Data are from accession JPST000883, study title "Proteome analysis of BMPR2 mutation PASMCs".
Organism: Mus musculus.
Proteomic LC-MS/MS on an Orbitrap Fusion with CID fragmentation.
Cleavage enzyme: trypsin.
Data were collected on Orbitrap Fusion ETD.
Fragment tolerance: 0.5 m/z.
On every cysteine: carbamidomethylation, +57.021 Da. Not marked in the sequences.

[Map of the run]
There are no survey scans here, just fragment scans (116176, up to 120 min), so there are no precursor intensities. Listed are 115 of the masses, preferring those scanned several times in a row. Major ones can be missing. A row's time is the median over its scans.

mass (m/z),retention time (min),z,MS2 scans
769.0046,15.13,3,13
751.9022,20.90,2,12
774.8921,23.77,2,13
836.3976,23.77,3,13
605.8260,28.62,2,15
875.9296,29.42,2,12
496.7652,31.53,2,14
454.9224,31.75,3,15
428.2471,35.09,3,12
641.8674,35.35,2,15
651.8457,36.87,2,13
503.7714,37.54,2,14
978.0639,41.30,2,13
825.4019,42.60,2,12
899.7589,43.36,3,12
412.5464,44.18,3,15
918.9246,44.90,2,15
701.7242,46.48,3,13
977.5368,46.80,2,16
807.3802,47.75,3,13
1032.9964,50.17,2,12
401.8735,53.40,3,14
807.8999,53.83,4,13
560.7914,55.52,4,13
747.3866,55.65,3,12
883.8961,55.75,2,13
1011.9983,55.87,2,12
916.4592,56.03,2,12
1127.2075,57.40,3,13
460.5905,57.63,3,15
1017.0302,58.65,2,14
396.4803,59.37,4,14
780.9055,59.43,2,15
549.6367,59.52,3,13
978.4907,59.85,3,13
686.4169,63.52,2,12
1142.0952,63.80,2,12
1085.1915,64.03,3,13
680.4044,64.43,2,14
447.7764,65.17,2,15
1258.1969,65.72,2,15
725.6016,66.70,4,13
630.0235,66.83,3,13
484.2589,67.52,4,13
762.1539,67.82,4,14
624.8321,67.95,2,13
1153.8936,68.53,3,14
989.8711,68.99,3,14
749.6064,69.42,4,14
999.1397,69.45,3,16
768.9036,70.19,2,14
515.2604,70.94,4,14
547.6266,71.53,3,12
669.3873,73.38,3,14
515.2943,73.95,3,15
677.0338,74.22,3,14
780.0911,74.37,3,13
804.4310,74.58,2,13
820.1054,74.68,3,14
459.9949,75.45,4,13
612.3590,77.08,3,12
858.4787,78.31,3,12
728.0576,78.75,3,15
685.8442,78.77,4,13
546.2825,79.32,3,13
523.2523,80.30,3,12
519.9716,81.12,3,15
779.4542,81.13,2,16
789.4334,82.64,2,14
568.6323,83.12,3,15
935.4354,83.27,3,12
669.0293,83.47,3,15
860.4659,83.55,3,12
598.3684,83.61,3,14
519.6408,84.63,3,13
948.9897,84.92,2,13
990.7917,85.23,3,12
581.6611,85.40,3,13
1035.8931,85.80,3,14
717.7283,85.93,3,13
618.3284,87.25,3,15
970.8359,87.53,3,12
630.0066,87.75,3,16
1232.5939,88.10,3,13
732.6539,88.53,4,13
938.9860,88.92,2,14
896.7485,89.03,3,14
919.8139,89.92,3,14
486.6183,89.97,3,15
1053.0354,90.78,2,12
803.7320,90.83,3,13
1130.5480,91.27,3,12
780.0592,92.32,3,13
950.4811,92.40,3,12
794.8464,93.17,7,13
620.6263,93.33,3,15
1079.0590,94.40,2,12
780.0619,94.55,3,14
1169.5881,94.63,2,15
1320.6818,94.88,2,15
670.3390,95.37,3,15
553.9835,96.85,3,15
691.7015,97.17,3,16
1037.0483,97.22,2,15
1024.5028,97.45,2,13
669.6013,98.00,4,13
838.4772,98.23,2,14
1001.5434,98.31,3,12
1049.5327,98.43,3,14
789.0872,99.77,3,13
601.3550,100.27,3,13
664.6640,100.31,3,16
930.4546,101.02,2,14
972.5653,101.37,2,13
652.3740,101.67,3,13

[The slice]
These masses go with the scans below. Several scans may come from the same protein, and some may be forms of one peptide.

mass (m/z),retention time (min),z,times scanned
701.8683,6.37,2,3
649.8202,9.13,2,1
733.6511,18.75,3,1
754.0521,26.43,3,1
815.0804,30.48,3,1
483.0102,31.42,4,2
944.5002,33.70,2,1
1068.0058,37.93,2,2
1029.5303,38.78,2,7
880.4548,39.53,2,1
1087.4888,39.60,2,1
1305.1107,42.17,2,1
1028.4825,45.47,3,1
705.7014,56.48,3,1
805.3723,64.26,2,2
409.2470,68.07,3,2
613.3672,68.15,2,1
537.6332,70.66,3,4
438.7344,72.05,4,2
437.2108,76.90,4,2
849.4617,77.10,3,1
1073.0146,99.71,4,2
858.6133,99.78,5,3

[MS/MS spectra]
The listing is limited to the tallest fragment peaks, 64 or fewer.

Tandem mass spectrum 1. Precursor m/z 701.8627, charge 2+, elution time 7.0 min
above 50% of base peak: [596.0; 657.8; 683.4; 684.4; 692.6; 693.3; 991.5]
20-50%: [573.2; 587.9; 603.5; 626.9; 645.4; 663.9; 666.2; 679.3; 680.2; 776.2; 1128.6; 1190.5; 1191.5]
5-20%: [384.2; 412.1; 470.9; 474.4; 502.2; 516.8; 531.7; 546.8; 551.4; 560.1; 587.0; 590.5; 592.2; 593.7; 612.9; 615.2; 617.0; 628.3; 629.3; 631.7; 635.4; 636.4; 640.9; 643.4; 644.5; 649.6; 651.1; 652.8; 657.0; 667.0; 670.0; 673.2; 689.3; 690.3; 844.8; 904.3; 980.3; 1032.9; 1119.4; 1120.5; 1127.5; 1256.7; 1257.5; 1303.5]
Ion assignments: y6 = 776.2; y7 +K = 904.3; y8 +S = 991.5; y9++ +A = 531.7; y10 +G = 1119.4; y11 +A = 1190.5; y11++ = 596.0; y12 +I = 1303.5; b5 = 412.1; b11 = 1127.5; b12 +E = 1256.7; a5 = 384.2; p-H2O++ = 692.6; y10 isotope = 1120.5; y11 isotope = 1191.5
Peptide call: VIAGASKNQEEEK
Reliability: high, 99%
Alternatives: none in contention
Protein: Thyroid hormone receptor-associated protein 3 (Thrap3, Q569Z6)

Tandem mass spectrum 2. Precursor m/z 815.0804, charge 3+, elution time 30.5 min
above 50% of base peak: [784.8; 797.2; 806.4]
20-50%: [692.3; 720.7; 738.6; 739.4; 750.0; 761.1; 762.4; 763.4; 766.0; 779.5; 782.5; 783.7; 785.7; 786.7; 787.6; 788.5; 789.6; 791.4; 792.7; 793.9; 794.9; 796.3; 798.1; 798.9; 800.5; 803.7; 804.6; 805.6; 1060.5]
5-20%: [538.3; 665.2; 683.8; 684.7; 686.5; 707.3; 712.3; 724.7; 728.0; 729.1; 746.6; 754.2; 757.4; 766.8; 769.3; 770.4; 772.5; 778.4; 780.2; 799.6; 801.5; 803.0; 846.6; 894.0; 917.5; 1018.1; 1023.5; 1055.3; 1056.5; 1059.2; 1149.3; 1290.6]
Ion assignments: y9 = 1060.5; y11 +DD = 1290.6; b7 = 778.4; b12++ = 692.3; b20++ or y20-H2O++ = 1149.3
Peptide call: QGRPIILCSKDDTESSKFAYK
Reliability: fairly high, 90%
Alternatives: none in contention
Protein: Glutamine--fructose-6-phosphate aminotransferase [isomerizing] 2 (Gfpt2, Q9Z2Z9)

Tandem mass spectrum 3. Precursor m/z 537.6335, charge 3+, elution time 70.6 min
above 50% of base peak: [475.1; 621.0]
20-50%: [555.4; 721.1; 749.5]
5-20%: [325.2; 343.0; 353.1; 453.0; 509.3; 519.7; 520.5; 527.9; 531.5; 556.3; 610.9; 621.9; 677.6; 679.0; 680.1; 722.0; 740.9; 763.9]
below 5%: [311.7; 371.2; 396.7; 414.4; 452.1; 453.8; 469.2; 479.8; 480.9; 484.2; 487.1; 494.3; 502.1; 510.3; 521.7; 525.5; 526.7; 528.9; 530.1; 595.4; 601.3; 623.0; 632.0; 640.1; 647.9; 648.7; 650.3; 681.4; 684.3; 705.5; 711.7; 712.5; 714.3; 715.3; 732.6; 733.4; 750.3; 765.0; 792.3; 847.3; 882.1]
Ion assignments: y5 = 601.3; y10++ = 555.4; y11++ +M = 621.0; y12++ +I = 677.6; y13++ +S = 721.1; y14++ +G = 749.5; b4 = 371.2; y13-H2O+++ = 475.1
Peptide call: LGSIMAPLVQAAFHR
Reliability: high, 99%
Alternatives: none in contention
Protein: A disintegrin and metalloproteinase with thrombospondin motifs 2 (Adamts2, Q8C9W3)

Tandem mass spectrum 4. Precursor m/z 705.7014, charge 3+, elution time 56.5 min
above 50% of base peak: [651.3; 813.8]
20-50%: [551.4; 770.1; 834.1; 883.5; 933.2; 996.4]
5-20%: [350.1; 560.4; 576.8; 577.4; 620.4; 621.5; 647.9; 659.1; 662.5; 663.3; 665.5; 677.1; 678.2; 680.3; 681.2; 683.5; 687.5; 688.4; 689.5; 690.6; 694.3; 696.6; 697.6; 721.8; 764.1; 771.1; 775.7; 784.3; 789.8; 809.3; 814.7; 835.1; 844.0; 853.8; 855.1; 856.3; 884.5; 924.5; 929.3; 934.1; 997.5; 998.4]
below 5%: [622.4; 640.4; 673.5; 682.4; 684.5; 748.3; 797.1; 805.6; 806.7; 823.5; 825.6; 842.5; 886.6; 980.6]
Ion assignments: y6 = 687.5; y9 +PDP = 996.4; y11++ +SR = 620.4; y13++ +WL = 770.1; y14++ +Q = 834.1; y15++ +V = 883.5; y16++ +V = 933.2; b3 +SYV = 350.1; b5 +VQ = 577.4; b9-H2O++ = 551.4; b9++ or b5-NH3 = 560.4; y12++ or y17+++ = 677.1; y9 isotope = 997.5
Peptide call: SYVVQWLSRPDPDSPIQK
Reliability: high, 99%
Alternatives: none in contention
Protein: A disintegrin and metalloproteinase with thrombospondin motifs 2 (Adamts2, Q8C9W3)

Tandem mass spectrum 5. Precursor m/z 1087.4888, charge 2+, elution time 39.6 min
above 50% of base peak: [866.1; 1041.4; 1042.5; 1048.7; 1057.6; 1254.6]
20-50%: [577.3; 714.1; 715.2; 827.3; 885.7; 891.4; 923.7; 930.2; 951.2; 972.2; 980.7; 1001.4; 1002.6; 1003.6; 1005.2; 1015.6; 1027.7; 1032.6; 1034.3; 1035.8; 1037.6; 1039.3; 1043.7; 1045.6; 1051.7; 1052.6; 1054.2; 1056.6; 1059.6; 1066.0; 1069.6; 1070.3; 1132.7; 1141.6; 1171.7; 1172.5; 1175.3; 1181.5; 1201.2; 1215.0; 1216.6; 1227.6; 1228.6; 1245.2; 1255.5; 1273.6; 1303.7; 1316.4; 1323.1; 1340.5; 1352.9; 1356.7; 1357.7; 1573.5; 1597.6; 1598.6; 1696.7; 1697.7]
Ion assignments: y5 = 577.3; y6 +H = 714.1; y7 +L = 827.3; y11 = 1227.6; y12 +E = 1356.7; y16++ = 866.1; y17++ +D = 923.7; b10 = 1034.3; b15 = 1597.6; b16 +V = 1696.7; b9-NH3 = 930.2; y11 isotope = 1228.6; y12 isotope = 1357.7; b15 isotope = 1598.6; b16 isotope = 1697.7
Peptide call: NVDDSASEESNQALHVAMEK
Reliability: high, 99%
Alternatives: none in contention
Protein: Golgin subfamily A member 2 (Golga2, Q921M4)

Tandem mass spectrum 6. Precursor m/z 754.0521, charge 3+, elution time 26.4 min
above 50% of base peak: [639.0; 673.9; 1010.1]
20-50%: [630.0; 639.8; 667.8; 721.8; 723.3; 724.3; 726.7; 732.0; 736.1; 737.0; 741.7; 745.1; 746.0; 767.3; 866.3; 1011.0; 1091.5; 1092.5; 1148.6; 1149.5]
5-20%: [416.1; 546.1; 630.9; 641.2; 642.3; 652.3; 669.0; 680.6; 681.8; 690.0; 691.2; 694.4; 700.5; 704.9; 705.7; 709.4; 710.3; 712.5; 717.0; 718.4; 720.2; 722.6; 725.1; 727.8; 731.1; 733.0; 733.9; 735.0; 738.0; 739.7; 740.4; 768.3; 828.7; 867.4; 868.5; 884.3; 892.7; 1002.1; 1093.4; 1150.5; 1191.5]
Ion assignments: y10 = 1191.5; y12++ +HI = 721.8; y17++ = 1010.1; y17+++ = 673.9
Peptide call: IKPHQSQHIGEMSFLQHSR
Reliability: high, 99%
Alternatives: none in contention
Protein: Vascular endothelial growth factor A, long form (Vegfa, Q00731)

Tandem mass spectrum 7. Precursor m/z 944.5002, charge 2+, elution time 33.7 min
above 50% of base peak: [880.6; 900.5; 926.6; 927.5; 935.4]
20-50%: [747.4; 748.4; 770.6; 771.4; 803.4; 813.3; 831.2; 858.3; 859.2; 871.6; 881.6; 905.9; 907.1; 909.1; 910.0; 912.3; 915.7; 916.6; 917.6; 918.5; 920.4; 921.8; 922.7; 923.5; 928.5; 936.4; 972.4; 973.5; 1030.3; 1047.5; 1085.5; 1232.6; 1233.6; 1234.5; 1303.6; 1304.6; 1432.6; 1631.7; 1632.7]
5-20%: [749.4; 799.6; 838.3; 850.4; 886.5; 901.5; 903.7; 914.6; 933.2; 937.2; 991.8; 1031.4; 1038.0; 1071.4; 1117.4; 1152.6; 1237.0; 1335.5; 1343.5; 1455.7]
Ion assignments: y6 = 771.4; y7 +S = 858.3; y8 +N = 972.4; y9 +L = 1085.5; y10 +F = 1232.6; y11 +A = 1303.6; y12 +E = 1432.6; y14 +AQ = 1631.7; y15++ +K = 880.6; b7 = 803.4; b10 +LNS = 1117.4; b13 +PLQ = 1455.7; p-H2O++ = 935.4; y7 isotope = 859.2; y11 isotope = 1304.6; y14 isotope = 1632.7
Peptide call: KKAQEAFLNSPLQEER
Reliability: high, 99%
Alternatives: none in contention
Protein: Nuclear receptor coactivator 4 (Ncoa4, Q5U4H9)

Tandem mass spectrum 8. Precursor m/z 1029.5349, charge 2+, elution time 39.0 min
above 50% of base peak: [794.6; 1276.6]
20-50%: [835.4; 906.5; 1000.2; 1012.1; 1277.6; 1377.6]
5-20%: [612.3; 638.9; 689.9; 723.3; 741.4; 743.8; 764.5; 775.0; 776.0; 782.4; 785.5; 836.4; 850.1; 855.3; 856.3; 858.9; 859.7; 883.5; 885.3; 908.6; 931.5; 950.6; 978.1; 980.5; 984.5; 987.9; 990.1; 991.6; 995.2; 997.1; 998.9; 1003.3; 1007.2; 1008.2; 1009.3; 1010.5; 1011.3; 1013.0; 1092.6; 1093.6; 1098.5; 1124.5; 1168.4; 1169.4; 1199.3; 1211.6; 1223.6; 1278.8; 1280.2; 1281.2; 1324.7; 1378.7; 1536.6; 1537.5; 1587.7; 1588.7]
Ion assignments: y7 = 835.4; y8 +A = 906.5; y10 +GE = 1092.6; y12 +PS = 1276.6; y12++ = 638.9; y13 +T = 1377.6; y15 +PL = 1587.7; y15++ = 794.6; y16++ +E = 858.9; y17++ +V = 908.6; b7 = 782.4; b12 = 1223.6; b7-H2O = 764.5; a11 = 1124.5; y7 isotope = 836.4; y12 isotope = 1277.6; y13 isotope = 1378.7; y15 isotope = 1588.7
Peptide call: ELVEPLTPSGEAPNQAHLR
Reliability: fairly high, 90%
Alternatives: none in contention
Protein: Epidermal growth factor receptor (Egfr, Q01279)

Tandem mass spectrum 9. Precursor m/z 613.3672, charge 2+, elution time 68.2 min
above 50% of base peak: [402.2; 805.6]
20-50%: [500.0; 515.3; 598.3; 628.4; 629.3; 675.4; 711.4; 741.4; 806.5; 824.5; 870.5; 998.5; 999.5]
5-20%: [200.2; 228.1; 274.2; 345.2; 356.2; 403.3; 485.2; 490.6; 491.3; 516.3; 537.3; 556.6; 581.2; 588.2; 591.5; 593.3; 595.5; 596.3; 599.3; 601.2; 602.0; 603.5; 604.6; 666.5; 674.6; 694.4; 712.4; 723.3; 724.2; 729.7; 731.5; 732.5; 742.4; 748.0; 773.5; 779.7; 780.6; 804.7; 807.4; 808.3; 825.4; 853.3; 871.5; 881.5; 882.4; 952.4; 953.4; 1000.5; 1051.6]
Ion assignments: y2 +VR = 274.2; y3 +A = 345.2; y4 +G = 402.2; y5 +I = 515.3; y6 +L = 628.4; y7 +I = 741.4; y8 +E = 870.5; y9 +Q = 998.5; y9++ = 500.0; y10++ +L = 556.6; b2 +NL = 228.1; b3 +Q = 356.2; b4 +E = 485.2; b5 +I = 598.3; b6 +L = 711.4; b7 +I = 824.5; b8 +G = 881.5; b9 +A = 952.4; b10 +V = 1051.6; b5-NH3 = 581.2; b6-NH3 = 694.4; a2 = 200.2; p-H2O++ = 604.6; y4 isotope = 403.3; y5 isotope = 516.3; b5 isotope = 599.3; y6 isotope = 629.3; b6 isotope = 712.4; y7 isotope = 742.4; b7 isotope = 825.4; y8 isotope = 871.5; b8 isotope = 882.4; b9 isotope = 953.4
Peptide call: NLQEILIGAVR
Reliability: high, 99%
Alternatives: none in contention
Protein: Epidermal growth factor receptor (Egfr, Q01279)

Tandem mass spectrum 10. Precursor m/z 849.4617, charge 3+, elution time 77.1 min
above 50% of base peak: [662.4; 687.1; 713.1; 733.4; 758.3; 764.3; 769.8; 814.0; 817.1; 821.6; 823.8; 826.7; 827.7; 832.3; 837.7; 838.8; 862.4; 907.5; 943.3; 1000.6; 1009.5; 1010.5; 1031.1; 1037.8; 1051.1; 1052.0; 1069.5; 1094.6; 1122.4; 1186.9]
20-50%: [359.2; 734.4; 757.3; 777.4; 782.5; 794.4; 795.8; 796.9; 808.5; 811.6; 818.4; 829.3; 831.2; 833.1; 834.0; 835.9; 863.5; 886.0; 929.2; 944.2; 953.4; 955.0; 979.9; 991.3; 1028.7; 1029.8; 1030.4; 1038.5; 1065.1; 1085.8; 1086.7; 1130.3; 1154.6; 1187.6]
Ion assignments: y3 +ALR = 359.2; y6 +DTS = 662.4; y7 +A = 733.4; y8 +E = 862.4; y9 +F = 1009.5; b14++ = 713.1; b17++ +LFE = 907.5; b18++ +A = 943.3; b19++ +D = 1000.6; b20++ +T = 1051.1; b21++ +S = 1094.6; b22++ +A = 1130.3; b23++ +L = 1186.9; y8 isotope = 863.5; y9 isotope = 1010.5
Peptide call: LGSLALKPEDSTVLLFEADTSALR
Reliability: fairly high, 90%
Alternatives: none in contention
Protein: Nuclear receptor coactivator 4 (Ncoa4, Q5U4H9)

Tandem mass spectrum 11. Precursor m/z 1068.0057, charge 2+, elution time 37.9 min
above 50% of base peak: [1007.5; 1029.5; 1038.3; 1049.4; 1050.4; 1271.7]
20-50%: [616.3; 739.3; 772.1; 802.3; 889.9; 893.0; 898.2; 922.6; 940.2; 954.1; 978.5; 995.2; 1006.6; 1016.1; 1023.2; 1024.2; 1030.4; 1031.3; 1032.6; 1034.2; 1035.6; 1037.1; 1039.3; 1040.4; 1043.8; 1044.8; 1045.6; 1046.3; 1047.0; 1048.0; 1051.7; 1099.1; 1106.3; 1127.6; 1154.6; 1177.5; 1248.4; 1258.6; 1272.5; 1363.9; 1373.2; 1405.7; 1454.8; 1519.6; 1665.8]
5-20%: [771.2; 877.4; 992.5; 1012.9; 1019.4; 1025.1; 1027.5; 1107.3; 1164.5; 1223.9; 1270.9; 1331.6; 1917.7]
Ion assignments: y6 = 616.3; y8 +FN = 877.4; y9 +D = 992.5; y10 +N = 1106.3; y11 +A = 1177.5; y12 +A = 1248.4; y16 = 1665.8; y18++ +LK = 954.1; b10 = 1029.5; b12 +ND = 1258.6; b13 +F = 1405.7; b14 +N = 1519.6; b18 = 1917.7; b19++ +A = 995.2; b10 isotope = 1030.4
Peptide call: VELKGTVCAANDFNPDADAK
Reliability: high, 99%
Alternatives: none in contention
Protein: Annexin A6 (Anxa6, P14824)

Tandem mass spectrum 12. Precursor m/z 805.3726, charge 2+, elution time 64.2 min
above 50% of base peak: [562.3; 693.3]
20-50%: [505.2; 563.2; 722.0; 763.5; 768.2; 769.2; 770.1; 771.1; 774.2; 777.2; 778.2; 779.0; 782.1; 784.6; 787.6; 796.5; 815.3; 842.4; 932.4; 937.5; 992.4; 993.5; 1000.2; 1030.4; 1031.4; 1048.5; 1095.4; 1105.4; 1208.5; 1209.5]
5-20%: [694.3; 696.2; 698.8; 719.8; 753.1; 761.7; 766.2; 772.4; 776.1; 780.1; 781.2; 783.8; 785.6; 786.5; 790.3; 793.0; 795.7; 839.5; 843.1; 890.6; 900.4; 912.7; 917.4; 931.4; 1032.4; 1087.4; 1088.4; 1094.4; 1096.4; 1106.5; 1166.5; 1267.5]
Ion assignments: y4 = 505.2; y5 +G = 562.3; y6 +M = 693.3; y8 +WL = 992.4; y10 +SE = 1208.5; b8 = 917.4; b9 +M = 1048.5; b10 +G = 1105.4; b8-NH3 = 900.4; b9-H2O = 1030.4; b9-NH3 = 1031.4; b10-NH3 = 1088.4; p-H2O++ = 796.5; y5 isotope = 563.2; y6 isotope = 694.3; y8 isotope = 993.5; b9-NH3 isotope = 1032.4; b10 isotope = 1106.5; y10 isotope = 1209.5
Peptide call: NSSLSEWLMGPTCK
Reliability: fairly high, 90%
Alternatives: none in contention
Protein: Nuclear receptor coactivator 4 (Ncoa4, Q5U4H9)

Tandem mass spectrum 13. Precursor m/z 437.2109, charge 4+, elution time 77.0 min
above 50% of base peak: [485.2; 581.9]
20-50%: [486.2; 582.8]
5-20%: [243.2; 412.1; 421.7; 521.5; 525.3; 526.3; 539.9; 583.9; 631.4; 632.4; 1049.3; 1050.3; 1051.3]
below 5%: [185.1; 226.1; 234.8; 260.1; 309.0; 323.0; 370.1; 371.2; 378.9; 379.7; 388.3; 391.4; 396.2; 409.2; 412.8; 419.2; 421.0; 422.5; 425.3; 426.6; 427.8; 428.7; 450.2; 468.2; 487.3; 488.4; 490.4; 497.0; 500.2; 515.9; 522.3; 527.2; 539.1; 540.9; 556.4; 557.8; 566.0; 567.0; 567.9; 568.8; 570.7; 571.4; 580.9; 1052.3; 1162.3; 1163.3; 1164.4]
Ion assignments: y3 +QM(+15.99)R = 450.2; y4 +A = 521.5; y6++ +EM = 391.4; y11++ = 631.4; b2 +LE = 243.2; b4 +EI = 485.2; y9-H2O = 1049.3; y9-H2O++ = 525.3; b4 isotope = 486.2; y4 isotope = 522.3; y9-H2O isotope = 1050.3
Peptide call: LEEIPPASQEMAQM(+15.99)R
Reliability: medium, 75%
Alternatives: LEEIPPASQEM(+15.99)AQMR (very low, 10%)
Positional isomers that this scan does not fully resolve.
Protein: E1A-binding protein p400 (Ep400, Q8CHI8)

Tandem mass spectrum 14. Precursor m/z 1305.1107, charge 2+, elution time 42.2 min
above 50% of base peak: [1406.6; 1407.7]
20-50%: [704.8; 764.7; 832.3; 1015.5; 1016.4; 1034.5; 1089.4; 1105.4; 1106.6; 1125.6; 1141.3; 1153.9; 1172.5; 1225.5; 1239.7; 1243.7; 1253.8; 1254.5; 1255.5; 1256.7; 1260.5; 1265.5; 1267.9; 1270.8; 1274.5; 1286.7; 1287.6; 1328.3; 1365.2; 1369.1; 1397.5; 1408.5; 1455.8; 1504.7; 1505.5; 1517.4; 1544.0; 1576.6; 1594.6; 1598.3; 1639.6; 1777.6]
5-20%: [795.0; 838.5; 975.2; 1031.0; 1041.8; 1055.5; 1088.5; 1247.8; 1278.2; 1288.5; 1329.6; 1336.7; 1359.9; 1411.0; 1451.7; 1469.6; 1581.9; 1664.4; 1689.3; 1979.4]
Ion assignments: y14 = 1504.7; b12 = 1105.4; b19 = 1777.6; b11-H2O = 1016.4; b12-NH3 = 1088.5; b15-NH3 = 1329.6; y7 or b9-H2O = 832.3; b11 or y9 = 1034.5; b12 isotope = 1106.6; y14 isotope = 1505.5
Peptide call: NTGGKGGDYALAPGSQTSDLSLPDCK
Reliability: low, 60%
Alternatives: something unlisted (low, 40%)
Protein: H-2 class I histocompatibility antigen, K-B alpha chain (H2-K1, P01901), if the peptide is right

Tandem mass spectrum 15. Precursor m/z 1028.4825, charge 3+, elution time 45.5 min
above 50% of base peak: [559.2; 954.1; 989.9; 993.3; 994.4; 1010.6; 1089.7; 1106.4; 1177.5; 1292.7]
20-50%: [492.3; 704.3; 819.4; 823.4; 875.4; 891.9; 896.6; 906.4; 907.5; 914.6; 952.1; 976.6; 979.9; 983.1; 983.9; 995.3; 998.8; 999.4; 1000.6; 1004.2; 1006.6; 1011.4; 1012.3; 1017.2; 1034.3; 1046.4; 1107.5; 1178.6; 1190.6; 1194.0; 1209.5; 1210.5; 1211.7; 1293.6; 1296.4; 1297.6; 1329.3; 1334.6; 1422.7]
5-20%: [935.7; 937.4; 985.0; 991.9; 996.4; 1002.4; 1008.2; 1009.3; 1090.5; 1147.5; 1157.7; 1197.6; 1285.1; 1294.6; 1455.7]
Ion assignments: y6 = 704.3; y7 +D = 819.4; y8 +S = 906.4; y9 +S = 993.3; y10 +L = 1106.4; y11 +A = 1177.5; y16++ = 875.4; y20++ = 1147.5; y21++ +K = 1211.7; b9 = 1034.3; b10 +Y = 1197.6; b11 +H = 1334.6; b15++ = 896.6; b16++ +D = 954.1; b17++ +A = 989.9; b18++ +L = 1046.4; b19++ +S = 1089.7; b21++ +SD = 1190.6; y8 isotope = 907.5; y9 isotope = 994.4; y10 isotope = 1107.5; y11 isotope = 1178.6
Peptide call: AINEAYKEDYHKSLEDALSSDTSGHFR
Reliability: high, 99%
Alternatives: none in contention
Protein: Annexin A6 (Anxa6, P14824)

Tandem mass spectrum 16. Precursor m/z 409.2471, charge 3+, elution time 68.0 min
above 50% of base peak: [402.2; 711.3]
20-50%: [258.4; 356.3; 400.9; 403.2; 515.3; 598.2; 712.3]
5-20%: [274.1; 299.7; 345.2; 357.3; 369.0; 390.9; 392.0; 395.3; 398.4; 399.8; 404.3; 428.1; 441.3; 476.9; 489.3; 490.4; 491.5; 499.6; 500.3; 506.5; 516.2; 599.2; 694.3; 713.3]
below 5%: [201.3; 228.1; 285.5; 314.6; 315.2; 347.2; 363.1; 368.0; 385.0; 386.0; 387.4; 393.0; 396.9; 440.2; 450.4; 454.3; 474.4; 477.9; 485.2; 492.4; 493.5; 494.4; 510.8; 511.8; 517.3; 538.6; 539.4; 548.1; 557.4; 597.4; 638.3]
The same neutral mass as scan 9, in a different charge state and at about the same time. The peaks in common include that scan's b2, b4, b5, b6, y2, y3, y4 and y5.
Ion assignments: y2 +VR = 274.1; y3 +A = 345.2; y4 +G = 402.2; y5 +I = 515.3; y5++ = 258.4; b2 +NL = 228.1; b4 +QE = 485.2; b5 +I = 598.2; b6 +L = 711.3; b6++ = 356.3; b8++ +IG = 441.3; y4 isotope = 403.2; y5 isotope = 516.2; b6 isotope = 712.3
Peptide call: NLQEILIGAVR
Reliability: high, 99%
Alternatives: none in contention
Protein: Epidermal growth factor receptor (Egfr, Q01279)

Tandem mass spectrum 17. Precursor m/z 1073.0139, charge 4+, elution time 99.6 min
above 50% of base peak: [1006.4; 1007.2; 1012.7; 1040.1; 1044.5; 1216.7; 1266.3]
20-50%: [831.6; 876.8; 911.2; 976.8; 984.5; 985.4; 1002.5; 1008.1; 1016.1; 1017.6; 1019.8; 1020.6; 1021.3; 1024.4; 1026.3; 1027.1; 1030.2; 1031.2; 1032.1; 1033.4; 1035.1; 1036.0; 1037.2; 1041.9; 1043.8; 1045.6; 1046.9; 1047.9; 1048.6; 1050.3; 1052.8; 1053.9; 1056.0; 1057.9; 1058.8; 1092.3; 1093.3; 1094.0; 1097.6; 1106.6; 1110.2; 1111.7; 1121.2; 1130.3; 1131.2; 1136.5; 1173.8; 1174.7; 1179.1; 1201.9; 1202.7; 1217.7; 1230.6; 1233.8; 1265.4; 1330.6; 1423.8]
Ion assignments: y7 = 831.6; y19++ = 1041.9; y21++ +YT = 1173.8; y22++ +L = 1230.6; y24++ +EA = 1330.6; b11 = 1202.7; y20++ or y30+++ = 1092.3
Peptide call: GSVHDFPEFDANQDAEALYTAMKGFGSDKESILELITSR
Reliability: fairly high, 90%
Alternatives: none in contention
Protein: Annexin A6 (Anxa6, P14824)

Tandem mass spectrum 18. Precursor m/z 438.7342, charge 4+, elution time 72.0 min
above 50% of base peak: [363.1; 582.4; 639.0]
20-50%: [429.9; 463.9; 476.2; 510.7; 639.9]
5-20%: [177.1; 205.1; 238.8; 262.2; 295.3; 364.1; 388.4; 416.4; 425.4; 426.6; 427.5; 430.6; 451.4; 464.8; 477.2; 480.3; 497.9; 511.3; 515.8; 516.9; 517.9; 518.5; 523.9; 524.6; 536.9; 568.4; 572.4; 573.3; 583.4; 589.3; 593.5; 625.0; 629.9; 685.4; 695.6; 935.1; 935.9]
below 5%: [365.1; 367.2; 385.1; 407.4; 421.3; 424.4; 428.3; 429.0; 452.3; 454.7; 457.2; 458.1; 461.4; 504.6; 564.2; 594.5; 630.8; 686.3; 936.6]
Ion assignments: y3 +TSR = 363.1; y4 +I = 476.2; y5 +L = 589.3; y13+++ = 497.9; b2 +GF = 205.1; b9++ = 461.4; b11++ +LE = 582.4; b12++ +L = 639.0; b11-H2O++ = 573.3; b12-H2O++ = 629.9; a2 = 177.1; y2 or b3 = 262.2; b5 or y8-H2O++ = 463.9; y3 isotope = 364.1; y4 isotope = 477.2
Peptide call: GFGSDKESILELITSR
Reliability: high, 99%
Alternatives: none in contention
Protein: Annexin A6 (Anxa6, P14824)

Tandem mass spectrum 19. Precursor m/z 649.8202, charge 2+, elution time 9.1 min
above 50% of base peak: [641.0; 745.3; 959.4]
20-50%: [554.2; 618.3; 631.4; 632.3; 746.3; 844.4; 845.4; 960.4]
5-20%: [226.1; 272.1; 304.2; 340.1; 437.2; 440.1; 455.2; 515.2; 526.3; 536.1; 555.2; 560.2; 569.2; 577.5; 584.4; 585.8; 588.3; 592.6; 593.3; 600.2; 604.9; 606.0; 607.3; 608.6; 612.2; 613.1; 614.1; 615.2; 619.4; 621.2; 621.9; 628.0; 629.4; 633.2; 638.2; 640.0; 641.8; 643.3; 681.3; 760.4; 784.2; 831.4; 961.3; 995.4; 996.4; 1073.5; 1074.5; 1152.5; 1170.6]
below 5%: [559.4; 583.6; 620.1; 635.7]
Ion assignments: y2 +ER = 304.2; y6 = 745.3; y7 +V = 844.4; y8 +D = 959.4; y10++ +PK = 593.3; y11++ +G = 621.2; b4 = 340.1; b5 +D = 455.2; b6 +V = 554.2; b10 = 995.4; y11-H2O++ = 612.2; b5-H2O = 437.2; a6 = 526.3; p-H2O++ = 641.0; b6 isotope = 555.2; y6 isotope = 746.3; y7 isotope = 845.4; y8 isotope = 960.4; b10 isotope = 996.4
Peptide call: GGPKDVPNTEER
Reliability: high, 99%
Alternatives: none in contention
Protein: Nuclear receptor coactivator 4 (Ncoa4, Q5U4H9)

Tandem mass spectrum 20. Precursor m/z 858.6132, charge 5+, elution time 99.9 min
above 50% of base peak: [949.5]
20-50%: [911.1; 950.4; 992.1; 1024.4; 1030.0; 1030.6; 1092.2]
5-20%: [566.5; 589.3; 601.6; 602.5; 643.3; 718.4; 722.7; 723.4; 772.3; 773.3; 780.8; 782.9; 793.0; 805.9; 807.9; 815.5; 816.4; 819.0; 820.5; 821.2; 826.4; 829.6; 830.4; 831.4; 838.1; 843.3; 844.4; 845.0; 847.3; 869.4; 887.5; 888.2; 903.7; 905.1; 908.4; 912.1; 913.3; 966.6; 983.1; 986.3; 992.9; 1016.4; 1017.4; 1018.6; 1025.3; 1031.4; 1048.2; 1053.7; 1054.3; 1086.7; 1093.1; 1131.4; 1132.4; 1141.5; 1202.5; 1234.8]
Ion assignments: y5 = 589.3; y6 +E = 718.4; y7 +L = 831.4; y25+++ = 911.1; y26+++ +D = 949.5; y27+++ +Q = 992.1; y28+++ +N = 1030.0; b6 = 643.3; b8 +PE = 869.4; b9 +F = 1016.4; b10 +D = 1131.4; b10++ = 566.5; b11 +A = 1202.5; y20++ or y30+++ = 1092.2
Peptide call: GSVHDFPEFDANQDAEALYTAMKGFGSDKESILELITSR
Reliability: fairly high, 90%
Alternatives: none in contention
Protein: Annexin A6 (Anxa6, P14824)

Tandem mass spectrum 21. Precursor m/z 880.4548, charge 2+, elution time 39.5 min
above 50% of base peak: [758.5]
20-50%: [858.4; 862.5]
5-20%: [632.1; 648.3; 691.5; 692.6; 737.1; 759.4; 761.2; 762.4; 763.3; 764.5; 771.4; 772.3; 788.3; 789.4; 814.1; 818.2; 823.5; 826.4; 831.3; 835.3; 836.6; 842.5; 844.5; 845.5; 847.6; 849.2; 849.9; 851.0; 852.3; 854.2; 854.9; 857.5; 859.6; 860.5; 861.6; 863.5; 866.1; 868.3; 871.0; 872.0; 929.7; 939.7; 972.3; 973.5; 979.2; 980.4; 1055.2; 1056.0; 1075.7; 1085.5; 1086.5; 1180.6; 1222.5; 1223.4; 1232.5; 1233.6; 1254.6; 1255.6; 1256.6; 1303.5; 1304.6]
Relative to scan 7, this peptide measures about 128.09 Da lighter. Shared peaks include that scan's y6, y7, y8, y9, y10 and y11.
Ion assignments: y6 = 771.4; y7 +S = 858.4; y8 +N = 972.3; y9 +L = 1085.5; y10 +F = 1232.5; y11 +A = 1303.5; b7 = 788.3; y8 isotope = 973.5; y10 isotope = 1233.6; y11 isotope = 1304.6
Peptide call: KAQEAFLNSPLQEER
Reliability: high, 99%
Alternatives: none in contention
Protein: Nuclear receptor coactivator 4 (Ncoa4, Q5U4H9)

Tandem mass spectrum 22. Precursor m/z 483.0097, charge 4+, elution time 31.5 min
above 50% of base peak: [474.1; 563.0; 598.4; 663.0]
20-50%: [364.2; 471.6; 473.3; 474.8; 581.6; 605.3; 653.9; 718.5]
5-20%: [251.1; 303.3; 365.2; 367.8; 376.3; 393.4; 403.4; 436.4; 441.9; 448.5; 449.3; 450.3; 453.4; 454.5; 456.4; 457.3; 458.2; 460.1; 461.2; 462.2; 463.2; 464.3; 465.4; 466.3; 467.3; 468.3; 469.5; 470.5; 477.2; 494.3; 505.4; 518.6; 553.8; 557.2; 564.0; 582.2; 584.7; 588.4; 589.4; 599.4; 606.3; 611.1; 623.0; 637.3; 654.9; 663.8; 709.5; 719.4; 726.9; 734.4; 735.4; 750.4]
Ion assignments: y9++ = 505.4; y10++ +D = 563.0; y11++ +A = 598.4; y12++ +E = 663.0; y13++ +Q = 726.9; b2 +HL = 251.1; b3 +L = 364.2; b4 +I = 477.2; b5++ +Q = 303.3; b6 +E = 734.4; b6++ = 367.8; b7++ +A = 403.4; b5 or b11++ = 605.3; b3 isotope = 365.2; b6 isotope = 735.4
Peptide call: HLLIQEADTTSHHLSVK
Reliability: high, 99%
Alternatives: none in contention
Protein: A disintegrin and metalloproteinase with thrombospondin motifs 2 (Adamts2, Q8C9W3)

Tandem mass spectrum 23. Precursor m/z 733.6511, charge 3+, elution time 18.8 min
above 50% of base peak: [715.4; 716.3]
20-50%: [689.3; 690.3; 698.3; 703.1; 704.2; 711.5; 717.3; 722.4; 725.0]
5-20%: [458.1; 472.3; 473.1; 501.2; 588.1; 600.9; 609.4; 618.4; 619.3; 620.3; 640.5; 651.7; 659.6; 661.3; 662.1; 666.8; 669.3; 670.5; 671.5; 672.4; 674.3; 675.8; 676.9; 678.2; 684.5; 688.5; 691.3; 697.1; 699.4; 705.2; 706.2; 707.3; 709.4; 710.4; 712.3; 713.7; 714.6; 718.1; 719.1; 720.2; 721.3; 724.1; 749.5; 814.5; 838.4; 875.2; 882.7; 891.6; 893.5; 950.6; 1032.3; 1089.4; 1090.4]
Ion assignments: y6 = 716.3; y15++ = 893.5; y16++ +N = 950.6; b5 = 501.2; y6-H2O = 698.3; b12++ or y17+++ = 676.9; y6-H2O isotope = 699.4; y6 isotope = 717.3
Peptide call: GNKNSYLSQEACMQHCSGK
Reliability: fairly high, 90%
Alternatives: none in contention
Protein: Kunitz-type protease inhibitor 2 (Spint2, Q9WU03)

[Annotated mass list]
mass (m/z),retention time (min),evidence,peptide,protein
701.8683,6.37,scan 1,VIAGASKNQEEEK,Thrap3
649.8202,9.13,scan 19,GGPKDVPNTEER,Ncoa4
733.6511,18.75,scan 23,GNKNSYLSQEACMQHCSGK,Spint2
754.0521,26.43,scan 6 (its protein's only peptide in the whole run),IKPHQSQHIGEMSFLQHSR,Vegfa (rests on one peptide)
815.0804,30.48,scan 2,QGRPIILCSKDDTESSKFAYK,Gfpt2
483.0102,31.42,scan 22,HLLIQEADTTSHHLSVK,Adamts2
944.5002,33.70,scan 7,KKAQEAFLNSPLQEER,Ncoa4
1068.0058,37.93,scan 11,VELKGTVCAANDFNPDADAK,Anxa6
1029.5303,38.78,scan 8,ELVEPLTPSGEAPNQAHLR,Egfr
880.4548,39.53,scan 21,KAQEAFLNSPLQEER,Ncoa4
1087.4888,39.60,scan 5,NVDDSASEESNQALHVAMEK,Golga2
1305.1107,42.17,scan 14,NTGGKGGDYALAPGSQTSDLSLPDCK (uncertain),"H2-K1, if the peptide is right"
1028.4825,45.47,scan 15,AINEAYKEDYHKSLEDALSSDTSGHFR,Anxa6
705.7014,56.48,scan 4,SYVVQWLSRPDPDSPIQK,Adamts2
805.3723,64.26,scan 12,NSSLSEWLMGPTCK,Ncoa4
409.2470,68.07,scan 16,NLQEILIGAVR,Egfr
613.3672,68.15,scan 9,NLQEILIGAVR,Egfr
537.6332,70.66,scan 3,LGSIMAPLVQAAFHR,Adamts2
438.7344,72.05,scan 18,GFGSDKESILELITSR,Anxa6
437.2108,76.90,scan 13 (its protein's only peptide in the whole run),LEEIPPASQEMAQM(+15.99)R (site uncertain),Ep400 (rests on one peptide)
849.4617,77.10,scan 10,LGSLALKPEDSTVLLFEADTSALR,Ncoa4
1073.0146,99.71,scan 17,GSVHDFPEFDANQDAEALYTAMKGFGSDKESILELITSR,Anxa6
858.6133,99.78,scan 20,GSVHDFPEFDANQDAEALYTAMKGFGSDKESILELITSR,Anxa6

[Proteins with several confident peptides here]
- Scans 3, 4 and 22: 3 peptides of A disintegrin and metalloproteinase with thrombospondin motifs 2 (Adamts2, Q8C9W3). These scans cover residues 432-446, 751-767 and 1040-1057 of its 1213 residues.
- Scans 7, 10, 12, 19 and 21: 5 peptides of Nuclear receptor coactivator 4 (Ncoa4, Q5U4H9). These scans cover residues 125-148, 503-528 and 574-589 of its 625 residues.
- Scans 8, 9 and 16: 2 peptides of Epidermal growth factor receptor (Egfr, Q01279). These scans cover residues 139-149 and 689-707 of its 1210 residues.
- Scans 11, 15, 17, 18 and 20: 4 peptides of Annexin A6 (Anxa6, P14824). These scans cover residues 12-50, 351-370 and 472-498 of its 673 residues.